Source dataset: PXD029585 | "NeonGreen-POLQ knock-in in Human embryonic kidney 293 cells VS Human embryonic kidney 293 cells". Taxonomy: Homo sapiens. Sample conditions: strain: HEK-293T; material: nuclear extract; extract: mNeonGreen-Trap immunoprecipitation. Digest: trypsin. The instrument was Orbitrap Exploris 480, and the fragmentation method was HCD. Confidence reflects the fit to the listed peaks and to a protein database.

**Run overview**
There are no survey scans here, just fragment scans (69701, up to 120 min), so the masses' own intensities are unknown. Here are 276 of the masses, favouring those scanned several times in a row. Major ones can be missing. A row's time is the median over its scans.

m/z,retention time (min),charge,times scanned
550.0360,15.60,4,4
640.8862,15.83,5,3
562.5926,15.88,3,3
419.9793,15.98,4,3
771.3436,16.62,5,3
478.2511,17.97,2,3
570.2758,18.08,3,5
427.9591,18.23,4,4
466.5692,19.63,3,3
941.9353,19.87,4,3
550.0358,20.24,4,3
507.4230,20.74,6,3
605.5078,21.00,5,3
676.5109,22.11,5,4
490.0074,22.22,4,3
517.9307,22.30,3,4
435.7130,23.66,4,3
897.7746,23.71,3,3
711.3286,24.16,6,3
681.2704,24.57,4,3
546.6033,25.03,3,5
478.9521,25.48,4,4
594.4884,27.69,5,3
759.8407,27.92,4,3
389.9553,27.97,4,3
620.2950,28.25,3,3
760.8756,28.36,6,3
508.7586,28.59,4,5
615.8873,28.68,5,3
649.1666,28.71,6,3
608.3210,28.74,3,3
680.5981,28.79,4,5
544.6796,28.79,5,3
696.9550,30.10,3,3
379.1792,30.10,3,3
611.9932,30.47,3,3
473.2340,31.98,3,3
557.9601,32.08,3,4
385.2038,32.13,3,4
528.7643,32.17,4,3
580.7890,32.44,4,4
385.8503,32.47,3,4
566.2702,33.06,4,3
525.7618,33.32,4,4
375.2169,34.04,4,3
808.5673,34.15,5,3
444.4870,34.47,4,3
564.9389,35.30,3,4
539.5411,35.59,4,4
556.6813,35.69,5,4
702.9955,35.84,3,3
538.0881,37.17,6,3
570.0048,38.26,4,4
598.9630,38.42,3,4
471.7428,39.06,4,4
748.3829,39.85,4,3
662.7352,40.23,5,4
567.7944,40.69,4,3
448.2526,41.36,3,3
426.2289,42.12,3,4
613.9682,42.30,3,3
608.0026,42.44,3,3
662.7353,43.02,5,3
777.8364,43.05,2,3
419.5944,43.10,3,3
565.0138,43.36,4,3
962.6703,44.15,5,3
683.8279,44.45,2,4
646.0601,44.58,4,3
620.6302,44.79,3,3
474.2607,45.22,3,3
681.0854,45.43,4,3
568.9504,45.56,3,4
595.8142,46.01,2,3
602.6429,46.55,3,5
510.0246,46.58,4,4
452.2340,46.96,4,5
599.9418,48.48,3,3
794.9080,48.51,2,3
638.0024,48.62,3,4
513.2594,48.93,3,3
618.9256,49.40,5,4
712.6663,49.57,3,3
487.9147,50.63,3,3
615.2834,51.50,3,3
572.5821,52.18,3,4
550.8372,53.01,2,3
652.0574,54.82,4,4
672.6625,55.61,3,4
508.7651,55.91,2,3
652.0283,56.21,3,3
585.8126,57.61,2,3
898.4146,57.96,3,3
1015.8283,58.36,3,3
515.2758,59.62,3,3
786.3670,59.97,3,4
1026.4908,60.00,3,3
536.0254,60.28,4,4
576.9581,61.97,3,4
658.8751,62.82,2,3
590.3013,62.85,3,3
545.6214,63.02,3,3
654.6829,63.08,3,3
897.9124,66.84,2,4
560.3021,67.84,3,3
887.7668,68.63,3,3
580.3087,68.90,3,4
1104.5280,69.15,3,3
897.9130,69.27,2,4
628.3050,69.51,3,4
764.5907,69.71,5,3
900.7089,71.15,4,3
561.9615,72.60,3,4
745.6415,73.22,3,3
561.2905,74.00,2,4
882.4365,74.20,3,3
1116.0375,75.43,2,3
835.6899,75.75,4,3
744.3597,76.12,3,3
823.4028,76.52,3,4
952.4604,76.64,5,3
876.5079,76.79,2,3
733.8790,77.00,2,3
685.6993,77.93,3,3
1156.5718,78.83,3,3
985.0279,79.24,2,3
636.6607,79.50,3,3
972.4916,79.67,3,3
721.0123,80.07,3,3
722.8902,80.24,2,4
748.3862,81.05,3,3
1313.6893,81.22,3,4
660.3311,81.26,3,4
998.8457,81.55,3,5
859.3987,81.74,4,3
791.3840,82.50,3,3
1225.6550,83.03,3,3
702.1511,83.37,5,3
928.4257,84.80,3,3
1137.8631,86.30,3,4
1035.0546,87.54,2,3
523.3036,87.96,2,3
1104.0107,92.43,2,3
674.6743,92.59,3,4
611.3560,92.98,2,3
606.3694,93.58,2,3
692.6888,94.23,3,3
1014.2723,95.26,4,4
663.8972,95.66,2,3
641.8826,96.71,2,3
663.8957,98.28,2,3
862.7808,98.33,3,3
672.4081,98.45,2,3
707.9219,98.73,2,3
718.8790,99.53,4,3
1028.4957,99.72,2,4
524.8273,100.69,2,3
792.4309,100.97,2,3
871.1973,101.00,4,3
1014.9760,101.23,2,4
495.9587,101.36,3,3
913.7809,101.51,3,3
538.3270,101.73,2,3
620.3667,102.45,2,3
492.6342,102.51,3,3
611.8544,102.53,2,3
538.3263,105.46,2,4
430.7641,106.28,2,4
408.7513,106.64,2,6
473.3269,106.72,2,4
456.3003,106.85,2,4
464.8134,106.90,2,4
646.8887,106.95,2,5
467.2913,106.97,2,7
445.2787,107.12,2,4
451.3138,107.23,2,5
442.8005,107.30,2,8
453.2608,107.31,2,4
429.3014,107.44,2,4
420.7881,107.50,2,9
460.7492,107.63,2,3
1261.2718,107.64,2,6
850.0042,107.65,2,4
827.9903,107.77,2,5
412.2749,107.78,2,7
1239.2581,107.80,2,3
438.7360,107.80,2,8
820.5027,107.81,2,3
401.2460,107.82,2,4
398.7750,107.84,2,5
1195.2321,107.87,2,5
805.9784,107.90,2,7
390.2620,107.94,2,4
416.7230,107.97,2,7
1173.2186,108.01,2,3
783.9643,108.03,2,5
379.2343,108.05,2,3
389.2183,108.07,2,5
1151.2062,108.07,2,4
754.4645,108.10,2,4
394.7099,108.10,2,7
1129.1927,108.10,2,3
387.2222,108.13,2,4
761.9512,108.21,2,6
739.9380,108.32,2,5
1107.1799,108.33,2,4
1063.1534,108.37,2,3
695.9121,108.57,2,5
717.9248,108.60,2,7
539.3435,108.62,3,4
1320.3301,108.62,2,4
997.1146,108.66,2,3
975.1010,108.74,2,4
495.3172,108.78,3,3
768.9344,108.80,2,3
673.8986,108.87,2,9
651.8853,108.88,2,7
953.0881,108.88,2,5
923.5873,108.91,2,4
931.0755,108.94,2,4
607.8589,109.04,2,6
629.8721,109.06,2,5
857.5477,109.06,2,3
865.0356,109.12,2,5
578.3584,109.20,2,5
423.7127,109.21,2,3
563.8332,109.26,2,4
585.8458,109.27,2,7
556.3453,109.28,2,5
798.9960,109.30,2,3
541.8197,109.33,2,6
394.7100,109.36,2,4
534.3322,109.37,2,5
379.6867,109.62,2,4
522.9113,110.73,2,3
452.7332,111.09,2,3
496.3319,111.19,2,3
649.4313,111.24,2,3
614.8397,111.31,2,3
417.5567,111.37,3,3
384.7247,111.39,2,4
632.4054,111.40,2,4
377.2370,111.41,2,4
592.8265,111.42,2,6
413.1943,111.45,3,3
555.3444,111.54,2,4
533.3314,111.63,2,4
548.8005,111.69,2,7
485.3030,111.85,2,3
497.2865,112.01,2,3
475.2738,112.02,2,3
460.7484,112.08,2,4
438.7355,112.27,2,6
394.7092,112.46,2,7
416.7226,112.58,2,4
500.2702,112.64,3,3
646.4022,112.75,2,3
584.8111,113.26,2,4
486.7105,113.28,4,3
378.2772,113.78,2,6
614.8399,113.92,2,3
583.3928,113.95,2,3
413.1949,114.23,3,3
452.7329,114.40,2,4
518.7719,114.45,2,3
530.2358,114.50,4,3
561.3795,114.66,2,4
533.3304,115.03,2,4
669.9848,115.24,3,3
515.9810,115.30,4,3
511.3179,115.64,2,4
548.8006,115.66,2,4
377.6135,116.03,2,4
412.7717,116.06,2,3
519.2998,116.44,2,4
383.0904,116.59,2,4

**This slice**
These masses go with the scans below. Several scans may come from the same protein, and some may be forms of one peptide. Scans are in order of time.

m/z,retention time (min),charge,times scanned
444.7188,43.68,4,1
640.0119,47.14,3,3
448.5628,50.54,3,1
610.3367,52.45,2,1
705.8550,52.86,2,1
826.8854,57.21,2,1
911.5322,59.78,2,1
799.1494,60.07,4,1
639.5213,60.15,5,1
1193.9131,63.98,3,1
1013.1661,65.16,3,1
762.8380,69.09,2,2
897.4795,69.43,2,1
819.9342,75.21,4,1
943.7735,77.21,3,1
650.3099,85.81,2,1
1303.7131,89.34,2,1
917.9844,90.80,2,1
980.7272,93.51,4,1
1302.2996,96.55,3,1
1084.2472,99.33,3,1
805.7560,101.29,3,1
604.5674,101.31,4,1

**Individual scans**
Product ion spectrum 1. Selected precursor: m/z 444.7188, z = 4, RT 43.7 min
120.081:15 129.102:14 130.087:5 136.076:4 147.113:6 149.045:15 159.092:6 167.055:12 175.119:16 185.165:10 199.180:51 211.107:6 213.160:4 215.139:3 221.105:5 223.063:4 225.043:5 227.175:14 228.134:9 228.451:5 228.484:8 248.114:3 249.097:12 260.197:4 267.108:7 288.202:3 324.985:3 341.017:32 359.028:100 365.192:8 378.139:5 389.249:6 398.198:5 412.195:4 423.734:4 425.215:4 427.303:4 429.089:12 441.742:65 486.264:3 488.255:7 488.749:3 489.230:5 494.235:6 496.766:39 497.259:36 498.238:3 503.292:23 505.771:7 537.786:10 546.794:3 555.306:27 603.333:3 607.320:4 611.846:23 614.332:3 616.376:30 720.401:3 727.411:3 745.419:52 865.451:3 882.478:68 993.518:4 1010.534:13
Peak identities: 147.113: y(1) | 260.197: y(2) | 412.195: b(7)++ | 498.238: b(9)++ | 129.102: y(1)-H2O | 130.087: y(1)-NH3 | 489.230: b(9)-H2O++ | 120.081: immonium F | 159.092: immonium W
Best match: AGWKENHATFMNELK, fairly high, 90%

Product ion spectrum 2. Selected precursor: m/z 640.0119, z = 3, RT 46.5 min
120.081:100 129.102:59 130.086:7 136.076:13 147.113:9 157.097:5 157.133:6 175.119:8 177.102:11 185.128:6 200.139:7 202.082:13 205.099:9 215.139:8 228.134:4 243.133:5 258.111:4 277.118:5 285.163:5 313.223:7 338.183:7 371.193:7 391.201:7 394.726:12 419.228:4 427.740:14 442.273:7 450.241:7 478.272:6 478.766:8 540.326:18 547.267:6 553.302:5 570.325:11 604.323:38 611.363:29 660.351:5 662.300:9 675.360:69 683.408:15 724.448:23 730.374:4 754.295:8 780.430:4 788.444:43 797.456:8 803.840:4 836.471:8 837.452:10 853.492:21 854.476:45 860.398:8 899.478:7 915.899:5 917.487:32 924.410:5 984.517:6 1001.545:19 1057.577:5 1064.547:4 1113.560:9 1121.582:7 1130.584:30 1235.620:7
Peak identities: 147.113: y(1) | 391.201: y(3) | 604.323: y(5) | 675.360: y(6) | 338.183: y(6)++ | 788.444: y(7) | 394.726: y(7)++ | 917.487: y(8) | 1064.547: y(9) | 1121.582: y(10) | 1235.620: y(11) | 200.139: b(2) | 313.223: b(3) | 570.325: b(5) | 683.408: b(6) | 797.456: b(7) | 854.476: b(8) | 427.740: b(8)++ | 1001.545: b(9) | 1130.584: b(10) | 129.102: y(1)-H2O | 130.086: y(1)-NH3 | 540.326: y(5)-CH4SO | 611.363: y(6)-CH4SO | 724.448: y(7)-CH4SO | 853.492: y(8)-CH4SO | 899.478: y(8)-H2O | 450.241: y(8)-H2O++ | 1057.577: y(10)-CH4SO | 730.374: y(13)-NH3++ | 553.302: b(5)-NH3 | 780.430: b(7)-NH3 | 837.452: b(8)-NH3 | 419.228: b(8)-NH3++ | 984.517: b(9)-NH3 | 1113.560: b(10)-NH3 | 157.133: AL-CO internal | 177.102: GF-CO internal | 185.128: AL internal | 205.099: GF internal | 215.139: LE-CO internal | 228.134: LN internal | 243.133: LE internal | 258.111: EQ internal | 277.118: FE internal | 371.193: LEQ internal | 120.081: immonium F
Best match: KALEQLNGFELAGRPM(ox)K, high, 99%

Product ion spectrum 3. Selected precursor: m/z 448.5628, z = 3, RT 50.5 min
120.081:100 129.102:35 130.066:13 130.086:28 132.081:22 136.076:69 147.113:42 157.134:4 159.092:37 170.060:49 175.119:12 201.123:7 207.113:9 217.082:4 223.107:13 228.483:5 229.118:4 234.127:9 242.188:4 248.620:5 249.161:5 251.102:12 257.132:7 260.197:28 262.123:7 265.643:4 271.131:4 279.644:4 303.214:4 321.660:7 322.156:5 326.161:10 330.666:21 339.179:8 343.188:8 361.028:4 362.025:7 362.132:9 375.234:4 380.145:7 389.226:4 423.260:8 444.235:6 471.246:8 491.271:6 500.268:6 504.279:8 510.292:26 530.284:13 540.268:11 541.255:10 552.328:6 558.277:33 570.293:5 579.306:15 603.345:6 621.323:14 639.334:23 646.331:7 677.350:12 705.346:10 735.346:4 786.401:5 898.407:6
Peak identities: 147.113: y(1) | 260.197: y(2) | 423.260: y(3) | 510.292: y(4) | 639.334: y(5) | 786.401: y(6) | 579.306: y(9)++ | 343.188: b(2) | 471.246: b(3) | 558.277: b(4) | 279.644: b(4)++ | 705.346: b(5) | 129.102: y(1)-H2O | 130.086: y(1)-NH3 | 242.188: y(2)-H2O | 621.323: y(5)-H2O | 570.293: y(9)-H2O++ | 326.161: b(2)-NH3 | 540.268: b(4)-H2O | 541.255: b(4)-NH3 | 271.131: b(4)-NH3++ | 530.284: a(4) | 677.350: a(5) | 217.082: ES internal | 223.107: SY-CO internal | 251.102: SY internal | 362.132: ESY-H2O internal | 380.145: ESY internal | 120.081: immonium F | 136.076: immonium Y | 159.092: immonium W
Best match: WRQSFESYLK, high, 99%

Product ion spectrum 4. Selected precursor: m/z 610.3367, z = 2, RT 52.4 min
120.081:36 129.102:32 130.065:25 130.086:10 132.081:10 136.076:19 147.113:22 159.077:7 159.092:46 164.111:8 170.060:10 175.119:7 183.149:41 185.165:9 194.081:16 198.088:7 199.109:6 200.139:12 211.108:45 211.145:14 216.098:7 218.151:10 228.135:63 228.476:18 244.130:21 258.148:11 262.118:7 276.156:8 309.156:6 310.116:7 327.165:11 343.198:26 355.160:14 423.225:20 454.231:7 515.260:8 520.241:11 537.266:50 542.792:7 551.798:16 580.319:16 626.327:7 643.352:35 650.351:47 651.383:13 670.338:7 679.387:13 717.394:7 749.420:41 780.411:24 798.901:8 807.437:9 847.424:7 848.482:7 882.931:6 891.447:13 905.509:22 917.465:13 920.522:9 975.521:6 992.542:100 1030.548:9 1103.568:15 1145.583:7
Peak identities: 147.113: y(1) | 276.156: y(2) | 423.225: y(3) | 537.266: y(4) | 650.351: y(5) | 749.420: y(6) | 848.482: y(7) | 905.509: y(8) | 992.542: y(9) | 228.135: b(2) | 129.102: y(1)-H2O | 130.086: y(1)-NH3 | 258.148: y(2)-H2O | 520.241: y(4)-NH3 | 975.521: y(9)-NH3 | 1103.568: y(10)-NH3 | 551.798: y(10)-H2O++ | 211.108: b(2)-NH3 | 355.160: b(4)-NH3 | 454.231: b(5)-NH3 | 200.139: a(2) | 198.088: QS-H2O internal | 216.098: QS internal | 244.130: SGV internal | 262.118: NF internal | 343.198: SGVV internal | 120.081: immonium F
Best match: VQSGVVINFEK, high, 99%

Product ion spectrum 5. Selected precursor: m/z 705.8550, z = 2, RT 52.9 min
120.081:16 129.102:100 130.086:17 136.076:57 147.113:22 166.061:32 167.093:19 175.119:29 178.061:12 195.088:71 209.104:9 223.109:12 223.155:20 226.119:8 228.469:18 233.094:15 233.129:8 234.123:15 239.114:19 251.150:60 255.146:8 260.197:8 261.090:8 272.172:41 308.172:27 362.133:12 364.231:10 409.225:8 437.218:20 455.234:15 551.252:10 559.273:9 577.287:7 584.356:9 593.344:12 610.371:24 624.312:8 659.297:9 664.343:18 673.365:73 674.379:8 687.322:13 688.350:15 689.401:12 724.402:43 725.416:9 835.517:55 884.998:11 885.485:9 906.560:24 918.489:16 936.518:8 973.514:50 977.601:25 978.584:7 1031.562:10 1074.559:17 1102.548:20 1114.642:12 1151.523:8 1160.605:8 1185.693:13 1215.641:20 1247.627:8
Peak identities: 147.113: y(1) | 260.197: y(2) | 724.402: y(6) | 918.489: y(8) | 1031.562: y(9) | 1160.605: y(10) | 1247.627: y(11) | 687.322: b(6) | 1151.523: b(10) | 129.102: y(1)-H2O | 130.086: y(1)-NH3 | 233.094: b(2)-H2O | 362.133: b(3)-H2O | 223.109: a(2) | 308.172: LGH internal | 120.081: immonium F | 136.076: immonium Y
Best match: YSELGHPFGYLK, high, 99%
Probably mixed in: IHIGENPYKNADGLIAHAAPKPPQLR (4+), giving 175.119: y(1) | 251.150: b(2) | 364.231: b(3) | 610.371: y(5) | 664.343: b(6) | 835.517: y(7) | 1114.642: y(10)

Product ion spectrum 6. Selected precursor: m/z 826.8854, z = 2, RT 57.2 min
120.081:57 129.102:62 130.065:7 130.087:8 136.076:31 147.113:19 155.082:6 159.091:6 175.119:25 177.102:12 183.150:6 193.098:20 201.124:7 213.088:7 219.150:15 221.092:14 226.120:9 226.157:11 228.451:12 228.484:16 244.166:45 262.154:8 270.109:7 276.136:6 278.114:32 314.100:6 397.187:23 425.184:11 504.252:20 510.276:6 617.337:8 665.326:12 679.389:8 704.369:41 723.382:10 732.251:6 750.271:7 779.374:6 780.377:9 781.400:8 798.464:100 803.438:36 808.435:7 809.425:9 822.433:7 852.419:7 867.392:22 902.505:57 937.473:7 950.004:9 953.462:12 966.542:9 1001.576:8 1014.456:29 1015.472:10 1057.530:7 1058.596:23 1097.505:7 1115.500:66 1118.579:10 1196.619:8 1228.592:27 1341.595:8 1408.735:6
Peak identities: 147.113: y(1) | 665.326: y(6) | 867.392: y(8) | 1014.456: y(9) | 1115.500: y(10) | 1228.592: y(11) | 221.092: b(2) | 278.114: b(3) | 425.184: b(4) | 129.102: y(1)-H2O | 130.087: y(1)-NH3 | 1097.505: y(10)-H2O | 193.098: a(2) | 397.187: a(4) | 120.081: immonium F | 136.076: immonium Y
Best match: GYGFITFSDSECAKK, high, 99%

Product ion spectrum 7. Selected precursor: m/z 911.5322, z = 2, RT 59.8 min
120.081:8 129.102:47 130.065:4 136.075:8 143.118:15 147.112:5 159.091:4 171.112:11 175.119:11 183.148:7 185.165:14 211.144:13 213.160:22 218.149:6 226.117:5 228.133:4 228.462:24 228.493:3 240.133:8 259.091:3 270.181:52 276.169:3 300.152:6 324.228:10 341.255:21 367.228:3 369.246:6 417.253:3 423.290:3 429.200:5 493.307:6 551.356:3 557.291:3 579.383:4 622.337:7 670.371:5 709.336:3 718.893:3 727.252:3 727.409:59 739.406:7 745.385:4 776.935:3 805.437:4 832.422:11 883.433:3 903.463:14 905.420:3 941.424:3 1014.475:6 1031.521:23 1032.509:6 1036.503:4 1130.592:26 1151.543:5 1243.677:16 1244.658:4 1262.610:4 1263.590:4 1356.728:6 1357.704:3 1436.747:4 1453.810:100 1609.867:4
Peak identities: 175.119: y(1) | 417.253: y(3) | 745.385: y(6) | 832.422: y(7) | 903.463: y(8) | 1031.521: y(9) | 1130.592: y(10) | 1243.677: y(11) | 622.337: y(11)++ | 1453.810: y(13) | 727.409: y(13)++ | 776.935: y(14)++ | 213.160: b(2) | 270.181: b(3) | 369.246: b(4) | 579.383: b(6) | 557.291: y(10)-NH3++ | 670.371: y(12)-NH3++ | 718.893: y(13)-NH3++ | 185.165: a(2) | 341.255: a(4) | 143.118: LG-CO internal | 171.112: LG internal | 183.148: PI-CO internal | 211.144: PI internal | 228.133: VQ internal | 324.228: PII internal | 551.356: PIIVQ internal
Best match: VLGVPIIVQASQAEKNR, high, 99%

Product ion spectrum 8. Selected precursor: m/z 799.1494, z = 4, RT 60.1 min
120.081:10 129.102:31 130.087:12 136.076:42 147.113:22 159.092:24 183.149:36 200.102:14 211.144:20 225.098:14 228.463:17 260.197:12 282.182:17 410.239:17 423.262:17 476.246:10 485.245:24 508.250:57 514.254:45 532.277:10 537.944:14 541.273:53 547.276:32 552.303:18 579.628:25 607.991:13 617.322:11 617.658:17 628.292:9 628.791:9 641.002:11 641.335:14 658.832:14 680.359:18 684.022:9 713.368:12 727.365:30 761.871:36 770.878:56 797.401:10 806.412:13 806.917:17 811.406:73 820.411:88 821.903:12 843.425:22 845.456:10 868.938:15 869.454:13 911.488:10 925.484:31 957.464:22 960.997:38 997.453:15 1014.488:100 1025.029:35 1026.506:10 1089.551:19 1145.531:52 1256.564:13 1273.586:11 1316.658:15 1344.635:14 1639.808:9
Peak identities: 147.113: y(1) | 260.197: y(2) | 423.262: y(3) | 552.303: y(4) | 680.359: y(5) | 843.425: y(6) | 957.464: y(7) | 1014.488: y(8) | 1145.531: y(9) | 1273.586: y(10) | 1344.635: y(11) | 845.456: b(7) | 1316.658: b(11) | 658.832: b(11)++ | 727.365: b(12)++ | 485.245: b(12)+++ | 770.878: b(13)++ | 514.254: b(13)+++ | 1639.808: b(14) | 820.411: b(14)++ | 547.276: b(14)+++ | 868.938: b(15)++ | 579.628: b(15)+++ | 925.484: b(16)++ | 617.322: b(16)+++ | 960.997: b(17)++ | 641.002: b(17)+++ | 1025.029: b(18)++ | 129.102: y(1)-H2O | 130.087: y(1)-NH3 | 997.453: y(8)-NH3 | 1256.564: y(10)-NH3 | 628.292: y(10)-H2O++ | 761.871: b(13)-H2O++ | 811.406: b(14)-H2O++ | 183.149: PI-CO internal | 200.102: AQ internal | 211.144: PI internal | 225.098: HS internal | 282.182: PIA internal | 410.239: PIAQ internal | 120.081: immonium F | 136.076: immonium Y | 617.658: b(16)+++ isotope | 628.791: y(10)-H2O++ isotope | 641.335: b(17)+++ isotope
Best match: RFLKGQDEDQVHSVPIAQMGNYQEYLK, high, 99%

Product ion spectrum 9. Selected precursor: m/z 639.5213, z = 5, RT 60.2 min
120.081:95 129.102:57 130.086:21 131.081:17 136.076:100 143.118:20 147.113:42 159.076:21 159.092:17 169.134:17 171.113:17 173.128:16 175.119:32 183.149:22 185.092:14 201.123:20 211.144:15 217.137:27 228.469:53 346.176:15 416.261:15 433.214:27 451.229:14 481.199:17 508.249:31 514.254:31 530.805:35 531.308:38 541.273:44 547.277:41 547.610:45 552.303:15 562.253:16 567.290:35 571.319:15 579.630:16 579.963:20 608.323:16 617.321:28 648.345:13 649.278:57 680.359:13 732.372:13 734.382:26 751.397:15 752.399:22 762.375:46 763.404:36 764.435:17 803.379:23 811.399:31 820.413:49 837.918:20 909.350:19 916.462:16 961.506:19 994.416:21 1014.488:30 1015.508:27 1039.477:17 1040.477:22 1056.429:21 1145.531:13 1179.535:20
The same neutral mass as scan 8, in a different charge state and at about the same time. The peaks in common include scan 8's b(14)+++, b(15)+++, b(16)+++, y(1), y(4), y(5), y(8) and y(9).
Peak identities: 147.113: y(1) | 552.303: y(4) | 680.359: y(5) | 1014.488: y(8) | 1145.531: y(9) | 514.254: b(13)+++ | 820.413: b(14)++ | 547.277: b(14)+++ | 579.630: b(15)+++ | 617.321: b(16)+++ | 129.102: y(1)-H2O | 130.086: y(1)-NH3 | 811.399: b(14)-H2O++ | 120.081: immonium F | 136.076: immonium Y | 547.610: b(14)+++ isotope | 579.963: b(15)+++ isotope
Best match: RFLKGQDEDQVHSVPIAQMGNYQEYLK, fairly high, 90%

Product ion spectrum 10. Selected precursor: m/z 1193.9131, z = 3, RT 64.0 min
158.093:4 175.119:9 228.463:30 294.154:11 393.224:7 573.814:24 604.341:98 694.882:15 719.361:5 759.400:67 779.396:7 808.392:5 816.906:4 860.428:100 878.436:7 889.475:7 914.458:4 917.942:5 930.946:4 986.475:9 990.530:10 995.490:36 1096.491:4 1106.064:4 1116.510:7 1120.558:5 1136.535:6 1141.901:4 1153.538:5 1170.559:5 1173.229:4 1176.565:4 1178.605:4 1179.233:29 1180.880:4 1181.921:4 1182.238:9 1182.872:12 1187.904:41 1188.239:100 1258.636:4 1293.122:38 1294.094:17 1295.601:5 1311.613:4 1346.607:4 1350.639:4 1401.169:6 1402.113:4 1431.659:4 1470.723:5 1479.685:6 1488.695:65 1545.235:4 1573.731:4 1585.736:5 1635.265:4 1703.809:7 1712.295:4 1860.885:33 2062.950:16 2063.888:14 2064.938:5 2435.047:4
Peak identities: 175.119: y(1) | 604.341: y(6) | 719.361: y(7) | 889.475: y(9) | 990.530: y(10) | 573.814: y(11)++ | 694.882: y(13)++ | 759.400: y(14)++ | 816.906: y(15)++ | 860.428: y(16)++ | 917.942: y(17)++ | 1170.559: y(22)++ | 1293.122: y(25)++ | 1350.639: y(26)++ | 1401.169: y(27)++ | 1712.295: y(32)++ | 294.154: b(3) | 393.224: b(4) | 995.490: b(9) | 1153.538: b(11) | 1311.613: b(13) | 1860.885: b(18) | 930.946: b(18)++ | 2062.950: b(20) | 1096.491: b(21)++ | 1295.601: b(24)++ | 1488.695: b(28)++ | 1545.235: b(29)++ | 1573.731: b(30)++ | 158.093: y(1)-NH3 | 1258.636: y(12)-NH3 | 808.392: y(15)-NH3++ | 1470.723: y(28)-NH3++ | 1585.736: y(30)-NH3++ | 1635.265: y(31)-NH3++ | 1703.809: y(32)-NH3++ | 1136.535: b(11)-NH3 | 1479.685: b(28)-H2O++ | 1187.904: precursor-H2O+++ | 1188.239: precursor-NH3+++
Best match: VGHVTERTDASSASSFLDSDELERTGIDLGTTGR, high, 99%

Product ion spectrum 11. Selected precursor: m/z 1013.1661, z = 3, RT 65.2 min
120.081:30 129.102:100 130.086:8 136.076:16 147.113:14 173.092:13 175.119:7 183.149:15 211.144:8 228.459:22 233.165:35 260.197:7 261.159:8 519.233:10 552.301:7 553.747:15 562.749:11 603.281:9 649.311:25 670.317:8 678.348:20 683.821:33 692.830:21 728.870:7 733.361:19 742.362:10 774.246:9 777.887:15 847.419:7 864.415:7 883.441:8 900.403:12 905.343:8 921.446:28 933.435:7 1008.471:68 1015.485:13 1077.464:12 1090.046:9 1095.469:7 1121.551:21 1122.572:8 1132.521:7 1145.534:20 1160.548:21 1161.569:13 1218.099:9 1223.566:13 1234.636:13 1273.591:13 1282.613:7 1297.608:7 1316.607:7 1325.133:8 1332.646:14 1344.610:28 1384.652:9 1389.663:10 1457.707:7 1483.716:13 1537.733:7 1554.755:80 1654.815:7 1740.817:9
Compared with scan 8, the neutral mass is about 156.09 Da lighter. Recurring here: scan 8's y(1), y(2), y(4), y(9), y(10) and y(11). Moved by the same mass, divided by the ion's charge: that scan's b(11) to 1160.548 (b(10) here), b(12)++ to 649.311 (b(11)++ here), b(13)++ to 692.830 (b(12)++ here), b(14) to 1483.716 (b(13) here), b(14)++ to 742.362 (b(13)++ here).
Peak identities: 147.113: y(1) | 260.197: y(2) | 552.301: y(4) | 1145.534: y(9) | 1273.591: y(10) | 1344.610: y(11) | 1457.707: y(12) | 1554.755: y(13) | 777.887: y(13)++ | 1325.133: y(23)++ | 261.159: b(2) | 933.435: b(8) | 1160.548: b(10) | 1297.608: b(11) | 649.311: b(11)++ | 1384.652: b(12) | 692.830: b(12)++ | 1483.716: b(13) | 742.362: b(13)++ | 847.419: b(15)++ | 1389.663: b(24)++ | 129.102: y(1)-H2O | 130.086: y(1)-NH3 | 1537.733: y(13)-NH3 | 1223.566: y(21)-H2O++ | 1316.607: y(23)-NH3++ | 683.821: b(12)-H2O++ | 733.361: b(13)-H2O++ | 233.165: a(2) | 183.149: PI-CO internal | 211.144: PI internal | 120.081: immonium F | 136.076: immonium Y
Best match: FLKGQDEDQVHSVPIAQMGNYQEYLK, high, 99%

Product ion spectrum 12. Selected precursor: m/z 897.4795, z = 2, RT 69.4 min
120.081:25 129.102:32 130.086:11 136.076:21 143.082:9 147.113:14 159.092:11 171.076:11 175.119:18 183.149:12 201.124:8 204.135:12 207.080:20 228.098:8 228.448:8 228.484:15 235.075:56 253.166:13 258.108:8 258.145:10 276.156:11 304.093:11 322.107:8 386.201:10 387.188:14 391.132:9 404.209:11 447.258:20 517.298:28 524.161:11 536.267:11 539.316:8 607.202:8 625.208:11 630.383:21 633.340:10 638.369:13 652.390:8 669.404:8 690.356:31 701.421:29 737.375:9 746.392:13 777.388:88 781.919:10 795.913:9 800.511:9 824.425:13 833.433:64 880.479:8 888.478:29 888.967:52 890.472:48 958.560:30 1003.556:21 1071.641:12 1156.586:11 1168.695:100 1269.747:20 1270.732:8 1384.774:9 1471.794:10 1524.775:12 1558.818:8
Peak identities: 147.113: y(1) | 204.135: y(2) | 1156.586: y(10) | 1524.775: y(13) | 638.369: b(5) | 746.392: b(12)++ | 795.913: b(13)++ | 824.425: b(14)++ | 129.102: y(1)-H2O | 130.086: y(1)-NH3 | 253.166: b(2)-NH3 | 737.375: b(12)-H2O++ | 888.478: precursor-H2O++ | 888.967: precursor-NH3++ | 120.081: immonium F
Best match: IRPRDLEEFFSTVGK, fairly high, 90%

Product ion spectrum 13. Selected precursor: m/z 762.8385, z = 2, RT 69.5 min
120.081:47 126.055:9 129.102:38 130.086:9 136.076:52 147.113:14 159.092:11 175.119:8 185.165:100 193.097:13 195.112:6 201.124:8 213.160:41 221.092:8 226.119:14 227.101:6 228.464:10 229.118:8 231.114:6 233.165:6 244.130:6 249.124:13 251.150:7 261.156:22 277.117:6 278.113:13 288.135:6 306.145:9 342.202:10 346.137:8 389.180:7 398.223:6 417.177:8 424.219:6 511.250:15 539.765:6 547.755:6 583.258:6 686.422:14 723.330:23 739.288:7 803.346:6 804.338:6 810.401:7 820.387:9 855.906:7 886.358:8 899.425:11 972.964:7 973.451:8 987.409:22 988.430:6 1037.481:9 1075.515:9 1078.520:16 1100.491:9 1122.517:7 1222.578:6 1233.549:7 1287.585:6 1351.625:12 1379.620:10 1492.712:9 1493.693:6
Compared with scan 6, this peptide measures about 128.09 Da lighter. Recurring here: scan 6's b(2), b(3) and y(1). Moved by the same mass: that scan's y(8) to 739.288 (y(7) here), y(9) to 886.358 (y(8) here), y(10) to 987.409 (y(9) here), y(11) to 1100.491 (y(10) here).
Peak identities: 147.113: y(1) | 739.288: y(7) | 886.358: y(8) | 987.409: y(9) | 1100.491: y(10) | 221.092: b(2) | 278.113: b(3) | 988.430: b(9) | 129.102: y(1)-H2O | 130.086: y(1)-NH3 | 201.124: y(2)-NH3 | 193.097: a(2) | 120.081: immonium F | 136.076: immonium Y
Best match: GYGFITFSDSECAK, high, 99%
Probably mixed in: LVEFSAFLEQQRDPDSYNK (3+), giving 213.160: b(2) | 261.156: y(2) | 342.202: b(3) | 424.219: y(3) | 511.250: y(4) | 723.330: y(6) | 1122.517: y(9) | 1379.620: y(11)

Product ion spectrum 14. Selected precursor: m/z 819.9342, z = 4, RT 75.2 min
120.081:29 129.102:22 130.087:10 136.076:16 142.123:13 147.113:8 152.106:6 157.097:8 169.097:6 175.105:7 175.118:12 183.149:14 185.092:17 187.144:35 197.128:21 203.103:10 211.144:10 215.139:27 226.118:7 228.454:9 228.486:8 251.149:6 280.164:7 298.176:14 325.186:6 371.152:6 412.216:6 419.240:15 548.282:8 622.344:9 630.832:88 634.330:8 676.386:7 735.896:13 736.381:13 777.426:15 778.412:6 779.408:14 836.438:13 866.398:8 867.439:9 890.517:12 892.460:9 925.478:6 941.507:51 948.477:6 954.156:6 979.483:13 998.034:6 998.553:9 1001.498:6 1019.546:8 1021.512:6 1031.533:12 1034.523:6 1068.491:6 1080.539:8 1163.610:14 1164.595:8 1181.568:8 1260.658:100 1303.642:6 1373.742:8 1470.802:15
Peak identities: 175.118: y(1) | 419.240: y(3) | 548.282: y(4) | 676.386: y(5) | 777.426: y(6) | 890.517: y(7) | 1019.546: y(8) | 1163.610: y(10) | 1260.658: y(11) | 630.832: y(11)++ | 1373.742: y(12) | 1470.802: y(13) | 735.896: y(13)++ | 779.408: y(14)++ | 836.438: y(15)++ | 941.507: y(17)++ | 998.034: y(18)++ | 954.156: y(26)+++ | 1021.512: y(28)+++ | 215.139: b(2) | 197.128: b(2)-H2O | 298.176: b(3)-H2O | 187.144: a(2) | 129.102: GV-CO internal | 157.097: GV internal | 183.149: LP-CO internal | 185.092: SP internal | 203.103: TT internal | 211.144: LP internal | 251.149: LH internal | 325.186: PLN internal | 412.216: PLNS internal | 120.081: immonium F
Best match: LTTTSGVQDELHLPLNSPLPGSELTKEPFR, high, 99%

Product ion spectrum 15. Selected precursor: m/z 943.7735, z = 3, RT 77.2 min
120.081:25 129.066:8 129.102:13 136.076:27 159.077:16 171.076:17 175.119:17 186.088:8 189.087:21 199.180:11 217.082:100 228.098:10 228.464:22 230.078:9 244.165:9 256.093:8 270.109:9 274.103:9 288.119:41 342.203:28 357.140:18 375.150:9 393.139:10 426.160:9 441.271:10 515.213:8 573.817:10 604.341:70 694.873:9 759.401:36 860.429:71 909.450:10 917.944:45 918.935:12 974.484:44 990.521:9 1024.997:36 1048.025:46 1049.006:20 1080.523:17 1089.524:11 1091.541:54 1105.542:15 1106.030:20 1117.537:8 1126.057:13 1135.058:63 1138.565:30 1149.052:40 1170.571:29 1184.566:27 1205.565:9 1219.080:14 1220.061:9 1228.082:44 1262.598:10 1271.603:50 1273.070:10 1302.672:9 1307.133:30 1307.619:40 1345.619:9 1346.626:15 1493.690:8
Relative to scan 10, this peptide measures about 750.42 Da lighter. The peaks in common include that scan's y(1), y(6), y(10), y(11)++, y(13)++, y(14)++, y(16)++ and y(17)++.
Peak identities: 175.119: y(1) | 604.341: y(6) | 990.521: y(10) | 573.817: y(11)++ | 694.873: y(13)++ | 759.401: y(14)++ | 860.429: y(16)++ | 917.944: y(17)++ | 974.484: y(18)++ | 1048.025: y(19)++ | 1091.541: y(20)++ | 1149.052: y(21)++ | 1184.566: y(22)++ | 1228.082: y(23)++ | 1271.603: y(24)++ | 217.082: b(2) | 288.119: b(3) | 375.150: b(4) | 1219.080: y(23)-H2O++ | 1262.598: y(24)-H2O++ | 270.109: b(3)-H2O | 357.140: b(4)-H2O | 515.213: b(6)-H2O | 189.087: a(2) | 159.077: AS internal | 256.093: DAS-H2O internal | 274.103: DAS internal | 342.203: IDL internal | 120.081: immonium F
Best match: TDASSAS(fo)SFLDSDELERTGIDLGTTGR, low, 55%; alternatively TDASSASS(fo)FLDSDELERTGIDLGTTGR, very low, 25%; alternatively TDASS(fo)ASSFLDSDELERTGIDLGTTGR, very low, 10%
Localization is not certain.

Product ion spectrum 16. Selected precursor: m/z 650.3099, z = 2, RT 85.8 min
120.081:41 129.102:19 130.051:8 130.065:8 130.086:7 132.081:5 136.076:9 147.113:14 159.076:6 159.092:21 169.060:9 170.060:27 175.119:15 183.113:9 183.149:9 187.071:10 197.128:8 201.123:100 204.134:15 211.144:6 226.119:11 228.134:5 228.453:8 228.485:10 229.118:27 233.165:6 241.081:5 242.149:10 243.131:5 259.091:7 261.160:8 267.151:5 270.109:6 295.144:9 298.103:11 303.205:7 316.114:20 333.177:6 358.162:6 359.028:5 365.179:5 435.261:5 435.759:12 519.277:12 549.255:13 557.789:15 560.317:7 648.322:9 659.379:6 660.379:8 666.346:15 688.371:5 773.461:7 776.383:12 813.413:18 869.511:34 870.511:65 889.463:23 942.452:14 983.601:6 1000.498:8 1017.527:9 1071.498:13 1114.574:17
Peak identities: 147.113: y(1) | 204.134: y(2) | 303.205: y(3) | 519.277: y(5) | 666.346: y(6) | 813.413: y(7) | 942.452: y(8) | 1071.498: y(9) | 229.118: b(2) | 358.162: b(3) | 129.102: y(1)-H2O | 130.086: y(1)-NH3 | 201.123: a(2) | 120.081: immonium F
Best match: DLEEFFS(fo)TVGK, medium, 65%; alternatively DLEEFFST(fo)VGK, very low, 25%
Localization is not certain.

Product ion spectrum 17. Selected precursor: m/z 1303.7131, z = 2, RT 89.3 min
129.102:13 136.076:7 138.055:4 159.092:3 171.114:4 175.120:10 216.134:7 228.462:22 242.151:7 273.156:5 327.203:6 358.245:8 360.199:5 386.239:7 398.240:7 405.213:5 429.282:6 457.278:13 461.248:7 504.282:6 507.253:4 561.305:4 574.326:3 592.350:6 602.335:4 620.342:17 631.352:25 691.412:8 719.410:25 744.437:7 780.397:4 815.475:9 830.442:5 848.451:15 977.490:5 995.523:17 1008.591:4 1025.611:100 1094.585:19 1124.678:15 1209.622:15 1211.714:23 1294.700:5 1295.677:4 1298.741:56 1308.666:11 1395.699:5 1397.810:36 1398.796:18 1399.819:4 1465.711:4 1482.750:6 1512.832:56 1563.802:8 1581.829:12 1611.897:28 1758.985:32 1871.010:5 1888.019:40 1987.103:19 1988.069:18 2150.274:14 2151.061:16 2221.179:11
Peak identities: 175.120: y(1) | 360.199: y(3) | 461.248: y(4) | 574.326: y(5) | 631.352: y(6) | 744.437: y(7) | 815.475: y(8) | 1025.611: y(10) | 1124.678: y(11) | 1211.714: y(12) | 1298.741: y(13) | 1397.810: y(14) | 1512.832: y(15) | 1611.897: y(16) | 1758.985: y(17) | 1888.019: y(18) | 1987.103: y(19) | 2221.179: y(21) | 216.134: b(2) | 273.156: b(3) | 386.239: b(4) | 457.278: b(5) | 620.342: b(6) | 719.410: b(7) | 848.451: b(8) | 995.523: b(9) | 1094.585: b(10) | 1209.622: b(11) | 1395.699: b(13) | 1482.750: b(14) | 1581.829: b(15) | 1008.591: y(10)-NH3 | 1871.010: y(18)-NH3 | 602.335: b(6)-H2O | 830.442: b(8)-H2O | 1465.711: b(14)-NH3 | 1563.802: b(15)-H2O | 358.245: a(4) | 429.282: a(5) | 592.350: a(6) | 691.412: a(7) | 1294.700: precursor-H2O++ | 171.114: GI internal | 242.151: GIA internal | 405.213: GIAY internal | 136.076: immonium Y
Best match: SKGIAYVEFVDVSSVPLAIGLTGQR, high, 99%

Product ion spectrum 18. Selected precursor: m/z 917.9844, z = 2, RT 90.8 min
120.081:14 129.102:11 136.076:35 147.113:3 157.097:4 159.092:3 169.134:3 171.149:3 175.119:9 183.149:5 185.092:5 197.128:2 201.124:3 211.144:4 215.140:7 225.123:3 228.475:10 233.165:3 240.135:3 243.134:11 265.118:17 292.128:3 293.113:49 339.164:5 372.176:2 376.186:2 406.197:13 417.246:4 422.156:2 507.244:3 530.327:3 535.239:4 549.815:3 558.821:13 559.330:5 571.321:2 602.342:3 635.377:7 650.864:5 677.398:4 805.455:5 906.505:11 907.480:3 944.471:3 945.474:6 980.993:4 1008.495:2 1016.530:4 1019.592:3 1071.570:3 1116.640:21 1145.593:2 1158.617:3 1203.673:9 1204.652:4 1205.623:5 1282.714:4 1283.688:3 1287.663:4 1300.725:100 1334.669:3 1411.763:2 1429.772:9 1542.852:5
Peak identities: 175.119: y(1) | 417.246: y(3) | 530.327: y(4) | 677.398: y(5) | 805.455: y(6) | 906.505: y(7) | 1019.592: y(8) | 1116.640: y(9) | 558.821: y(9)++ | 1203.673: y(10) | 602.342: y(10)++ | 1300.725: y(11) | 650.864: y(11)++ | 1429.772: y(12) | 1542.852: y(13) | 293.113: b(2) | 406.197: b(3) | 535.239: b(4) | 549.815: y(9)-H2O++ | 1282.714: y(11)-H2O | 1283.688: y(11)-NH3 | 1411.763: y(12)-H2O | 265.118: a(2) | 507.244: a(4) | 157.097: PS-CO internal | 183.149: PL-CO internal | 185.092: PS internal | 197.128: LT-H2O internal | 211.144: PL internal | 215.140: LT internal | 225.123: EL-H2O internal | 243.134: EL internal | 372.176: ELE internal | 120.081: immonium F | 136.076: immonium Y
Best match: YELEPSPLTQFILER, high, 99%

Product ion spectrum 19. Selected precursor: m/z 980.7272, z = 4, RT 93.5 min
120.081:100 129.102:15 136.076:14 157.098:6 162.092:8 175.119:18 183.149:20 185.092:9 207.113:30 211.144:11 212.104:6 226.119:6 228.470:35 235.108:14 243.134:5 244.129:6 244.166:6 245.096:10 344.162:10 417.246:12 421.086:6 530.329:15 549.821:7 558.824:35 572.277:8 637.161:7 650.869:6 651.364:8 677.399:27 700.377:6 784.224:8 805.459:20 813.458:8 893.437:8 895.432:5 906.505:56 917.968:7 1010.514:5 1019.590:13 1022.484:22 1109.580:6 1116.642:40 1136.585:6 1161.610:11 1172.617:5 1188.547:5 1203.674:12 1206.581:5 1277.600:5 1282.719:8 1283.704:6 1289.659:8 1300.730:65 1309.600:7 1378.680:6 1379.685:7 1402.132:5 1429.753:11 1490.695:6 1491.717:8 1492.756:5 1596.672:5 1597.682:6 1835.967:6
Relative to scan 18, the neutral mass is about 2084.93 Da heavier. Recurring here: that scan's y(6), y(7), y(8), y(9), y(9)++, y(10), y(11) and y(11)++.
Peak identities: 175.119: y(1) | 417.246: y(3) | 530.329: y(4) | 677.399: y(5) | 805.459: y(6) | 906.505: y(7) | 1019.590: y(8) | 1116.642: y(9) | 558.824: y(9)++ | 1203.674: y(10) | 1300.730: y(11) | 650.869: y(11)++ | 1161.610: y(19)++ | 235.108: b(2) | 549.821: y(9)-H2O++ | 1282.719: y(11)-H2O | 1283.704: y(11)-NH3 | 207.113: a(2) | 157.098: PS-CO internal | 183.149: LP-CO internal | 185.092: PS internal | 211.144: LP internal | 243.134: EL internal | 244.129: DK internal | 245.096: PM(ox) internal | 344.162: PM(ox)V internal | 572.277: PM(ox)VID internal | 120.081: immonium F | 136.076: immonium Y
Best match: FSCTDCEPM(ox)VIDKLPFDKYELEPSPLTQFILER, fairly high, 90%

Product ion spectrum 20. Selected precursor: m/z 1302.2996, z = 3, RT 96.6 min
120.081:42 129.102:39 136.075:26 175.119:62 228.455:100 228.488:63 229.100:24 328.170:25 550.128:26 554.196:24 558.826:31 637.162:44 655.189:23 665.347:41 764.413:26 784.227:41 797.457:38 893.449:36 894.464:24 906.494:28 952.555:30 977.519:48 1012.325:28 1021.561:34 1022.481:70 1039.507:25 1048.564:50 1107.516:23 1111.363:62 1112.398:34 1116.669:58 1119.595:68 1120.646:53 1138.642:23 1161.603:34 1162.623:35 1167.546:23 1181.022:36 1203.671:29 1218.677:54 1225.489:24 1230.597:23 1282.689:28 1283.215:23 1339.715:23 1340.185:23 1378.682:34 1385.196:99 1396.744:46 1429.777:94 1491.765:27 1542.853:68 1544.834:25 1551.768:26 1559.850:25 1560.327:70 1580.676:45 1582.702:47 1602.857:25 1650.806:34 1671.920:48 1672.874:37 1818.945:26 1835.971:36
Peak identities: 175.119: y(1) | 906.494: y(7) | 558.826: y(9)++ | 1203.671: y(10) | 1429.777: y(12) | 1542.853: y(13) | 1671.920: y(14) | 1161.603: y(19)++ | 1339.715: y(22)++ | 1559.850: y(26)++ | 554.196: b(5) | 1582.702: b(14) | 328.170: PMV internal | 120.081: immonium F | 136.075: immonium Y
Best match: FSCTDCEPMVIDKLPFDKYELEPSPLTQFILER isolated at M+1, fairly high, 90%

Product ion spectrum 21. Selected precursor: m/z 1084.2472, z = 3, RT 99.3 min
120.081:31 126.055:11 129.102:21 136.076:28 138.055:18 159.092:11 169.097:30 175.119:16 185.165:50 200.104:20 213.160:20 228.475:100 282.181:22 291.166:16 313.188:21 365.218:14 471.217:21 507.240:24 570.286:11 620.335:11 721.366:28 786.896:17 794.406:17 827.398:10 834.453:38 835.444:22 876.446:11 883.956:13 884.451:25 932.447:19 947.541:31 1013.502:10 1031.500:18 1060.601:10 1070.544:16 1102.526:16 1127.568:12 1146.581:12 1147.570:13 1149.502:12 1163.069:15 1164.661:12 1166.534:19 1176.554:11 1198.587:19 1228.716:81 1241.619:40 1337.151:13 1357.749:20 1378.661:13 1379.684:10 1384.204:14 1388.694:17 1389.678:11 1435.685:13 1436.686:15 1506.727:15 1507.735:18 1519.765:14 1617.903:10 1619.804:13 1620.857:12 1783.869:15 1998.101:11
Peak identities: 291.166: y(3) | 507.240: y(5) | 721.366: y(7) | 834.453: y(8) | 947.541: y(9) | 1228.716: y(12) | 1357.749: y(13) | 1617.903: y(15) | 213.160: b(2) | 876.446: b(8) | 1388.694: b(13) | 129.102: y(1)-H2O | 185.165: a(2) | 282.181: PAI internal | 120.081: immonium F | 136.076: immonium Y
Best match: LVTGIDNYGQGRNPFFLEPAIIITITDGSK isolated at M+1, low, 55%; alternatively LVTGIDNYGQGRN(deam)PFFLEPAIIITITDGSK, very low, 30%
Deamidation and a 13C precursor both add about 1 Da.

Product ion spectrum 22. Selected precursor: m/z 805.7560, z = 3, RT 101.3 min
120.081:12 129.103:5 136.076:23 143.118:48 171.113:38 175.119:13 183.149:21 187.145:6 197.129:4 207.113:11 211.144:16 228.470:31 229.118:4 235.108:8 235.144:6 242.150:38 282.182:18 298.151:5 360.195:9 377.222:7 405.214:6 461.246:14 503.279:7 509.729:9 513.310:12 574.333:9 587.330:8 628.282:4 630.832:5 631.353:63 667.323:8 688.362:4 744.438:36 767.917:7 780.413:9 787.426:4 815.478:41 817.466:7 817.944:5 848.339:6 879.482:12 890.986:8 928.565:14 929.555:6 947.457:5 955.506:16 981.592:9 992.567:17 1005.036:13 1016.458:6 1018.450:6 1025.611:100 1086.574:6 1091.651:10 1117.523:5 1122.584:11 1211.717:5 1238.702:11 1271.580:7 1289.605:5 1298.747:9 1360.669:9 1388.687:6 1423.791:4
Against scan 17, the neutral mass is about 191.17 Da lighter. Recurring here: that scan's y(4), y(5), y(6), y(7), y(8), y(10), y(12) and y(13). Moved by the same mass: scan 17's b(11) to 1018.450 (b(9) here).
Peak identities: 175.119: y(1) | 360.195: y(3) | 461.246: y(4) | 574.333: y(5) | 631.353: y(6) | 744.438: y(7) | 815.478: y(8) | 928.565: y(9) | 1025.611: y(10) | 513.310: y(10)++ | 1211.717: y(12) | 1298.747: y(13) | 171.113: b(2) | 242.150: b(3) | 405.214: b(4) | 1018.450: b(9) | 1117.523: b(10) | 143.118: a(2) | 377.222: a(4) | 183.149: PL-CO internal | 197.129: VP internal | 207.113: AY-CO internal | 211.144: PL internal | 235.108: AY internal | 282.182: PLA internal | 120.081: immonium F | 136.076: immonium Y
Best match: GIAYVEFVDVSSVPLAIGLTGQR with an aluminium ion in place of three protons (+23.958 Da) (unlocalised), fairly high, 90%

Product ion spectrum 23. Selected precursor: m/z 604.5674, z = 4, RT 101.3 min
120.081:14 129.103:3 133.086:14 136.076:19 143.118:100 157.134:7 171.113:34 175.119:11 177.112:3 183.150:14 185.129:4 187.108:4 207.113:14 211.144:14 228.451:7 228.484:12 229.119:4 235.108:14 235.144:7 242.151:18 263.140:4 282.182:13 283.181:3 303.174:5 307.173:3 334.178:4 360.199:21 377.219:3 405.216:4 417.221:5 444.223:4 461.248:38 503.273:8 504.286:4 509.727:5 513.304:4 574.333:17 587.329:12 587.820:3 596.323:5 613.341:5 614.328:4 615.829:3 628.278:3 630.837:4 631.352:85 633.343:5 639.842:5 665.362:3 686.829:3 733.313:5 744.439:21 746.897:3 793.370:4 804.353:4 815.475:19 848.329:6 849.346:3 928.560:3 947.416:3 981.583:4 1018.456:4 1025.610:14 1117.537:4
The same neutral mass as scan 22, at another charge and at about the same time. A modification may sit on another residue here, which would move the fragments between the two sites. Recurring here: scan 22's y(4), y(5), y(6), y(7), y(8), y(9), y(10) and y(10)++.
Peak identities: 175.119: y(1) | 303.174: y(2) | 360.199: y(3) | 461.248: y(4) | 574.333: y(5) | 631.352: y(6) | 744.439: y(7) | 815.475: y(8) | 928.560: y(9) | 1025.610: y(10) | 513.304: y(10)++ | 171.113: b(2) | 242.151: b(3) | 405.216: b(4) | 504.286: b(5) | 1018.456: b(9) | 444.223: y(4)-NH3 | 613.341: y(6)-H2O | 614.328: y(6)-NH3 | 307.173: y(6)-H2O++ | 143.118: a(2) | 377.219: a(4) | 157.134: IA-CO internal | 183.150: PL-CO internal | 185.129: IA internal | 187.108: VS internal | 207.113: AY-CO internal | 211.144: PL internal | 229.119: VE internal | 235.108: AY internal | 235.144: YV-CO internal | 263.140: YV internal | 282.182: PLA internal | 334.178: AYV internal | 120.081: immonium F | 136.076: immonium Y
Best match: GIAYVEFVDVSSVPLAIGLTGQR, carrying an aluminium ion in place of three protons (+23.958 Da) at an undetermined site, fairly high, 90%

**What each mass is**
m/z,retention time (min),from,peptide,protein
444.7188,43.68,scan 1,AGWKENHATFMNELK,INTS6
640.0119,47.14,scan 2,KALEQLNGFELAGRPM(ox)K,RBM39
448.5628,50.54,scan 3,WRQSFESYLK,INTS6
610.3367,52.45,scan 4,VQSGVVINFEK,INTS6 (or a close relative)
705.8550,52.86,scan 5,YSELGHPFGYLK,INTS6
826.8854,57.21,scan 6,GYGFITFSDSECAKK,RBM39
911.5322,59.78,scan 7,VLGVPIIVQASQAEKNR,RBM39
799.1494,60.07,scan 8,RFLKGQDEDQVHSVPIAQMGNYQEYLK,INTS6
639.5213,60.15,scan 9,RFLKGQDEDQVHSVPIAQMGNYQEYLK,INTS6
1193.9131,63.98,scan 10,VGHVTERTDASSASSFLDSDELERTGIDLGTTGR,RBM39
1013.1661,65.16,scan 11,FLKGQDEDQVHSVPIAQMGNYQEYLK,INTS6
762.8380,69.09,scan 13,GYGFITFSDSECAK,RBM39
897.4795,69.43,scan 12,IRPRDLEEFFSTVGK,RBM39
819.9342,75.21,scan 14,LTTTSGVQDELHLPLNSPLPGSELTKEPFR,INTS6
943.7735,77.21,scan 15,TDASSAS(fo)SFLDSDELERTGIDLGTTGR (site uncertain),RBM39
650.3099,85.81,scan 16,DLEEFFS(fo)TVGK (site uncertain),RBM39
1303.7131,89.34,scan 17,SKGIAYVEFVDVSSVPLAIGLTGQR,RBM39
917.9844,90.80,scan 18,YELEPSPLTQFILER,INTS6
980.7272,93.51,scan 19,FSCTDCEPM(ox)VIDKLPFDKYELEPSPLTQFILER,INTS6
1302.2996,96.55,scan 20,FSCTDCEPMVIDKLPFDKYELEPSPLTQFILER isolated at M+1,INTS6
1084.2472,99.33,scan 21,LVTGIDNYGQGRNPFFLEPAIIITITDGSK isolated at M+1 (uncertain),INTS6
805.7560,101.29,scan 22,GIAYVEFVDVSSVPLAIGLTGQR + an aluminium ion in place of three protons (+23.958 Da) (site open),RBM39
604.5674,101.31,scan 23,GIAYVEFVDVSSVPLAIGLTGQR + an aluminium ion in place of three protons (+23.958 Da) (site open),RBM39

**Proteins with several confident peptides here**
- Scans 1, 3, 4, 5, 8, 9, 11, 14, 18, 19, 20 and 21: 10 peptides of Integrator complex subunit 6 (INTS6, Q9UL03). These scans cover residues 64-78, 104-163, 227-237, 309-341, 358-369, 408-417 and 569-595 of its 887 residues. 1 of the peptides could also come from a close relative.
- Scans 2, 6, 7, 10, 12, 13, 15, 16, 17, 22 and 23: 10 peptides of RNA-binding protein 39 (RBM39, Q14498). These scans cover residues 164-178, 193-234 and 292-356 of its 530 residues.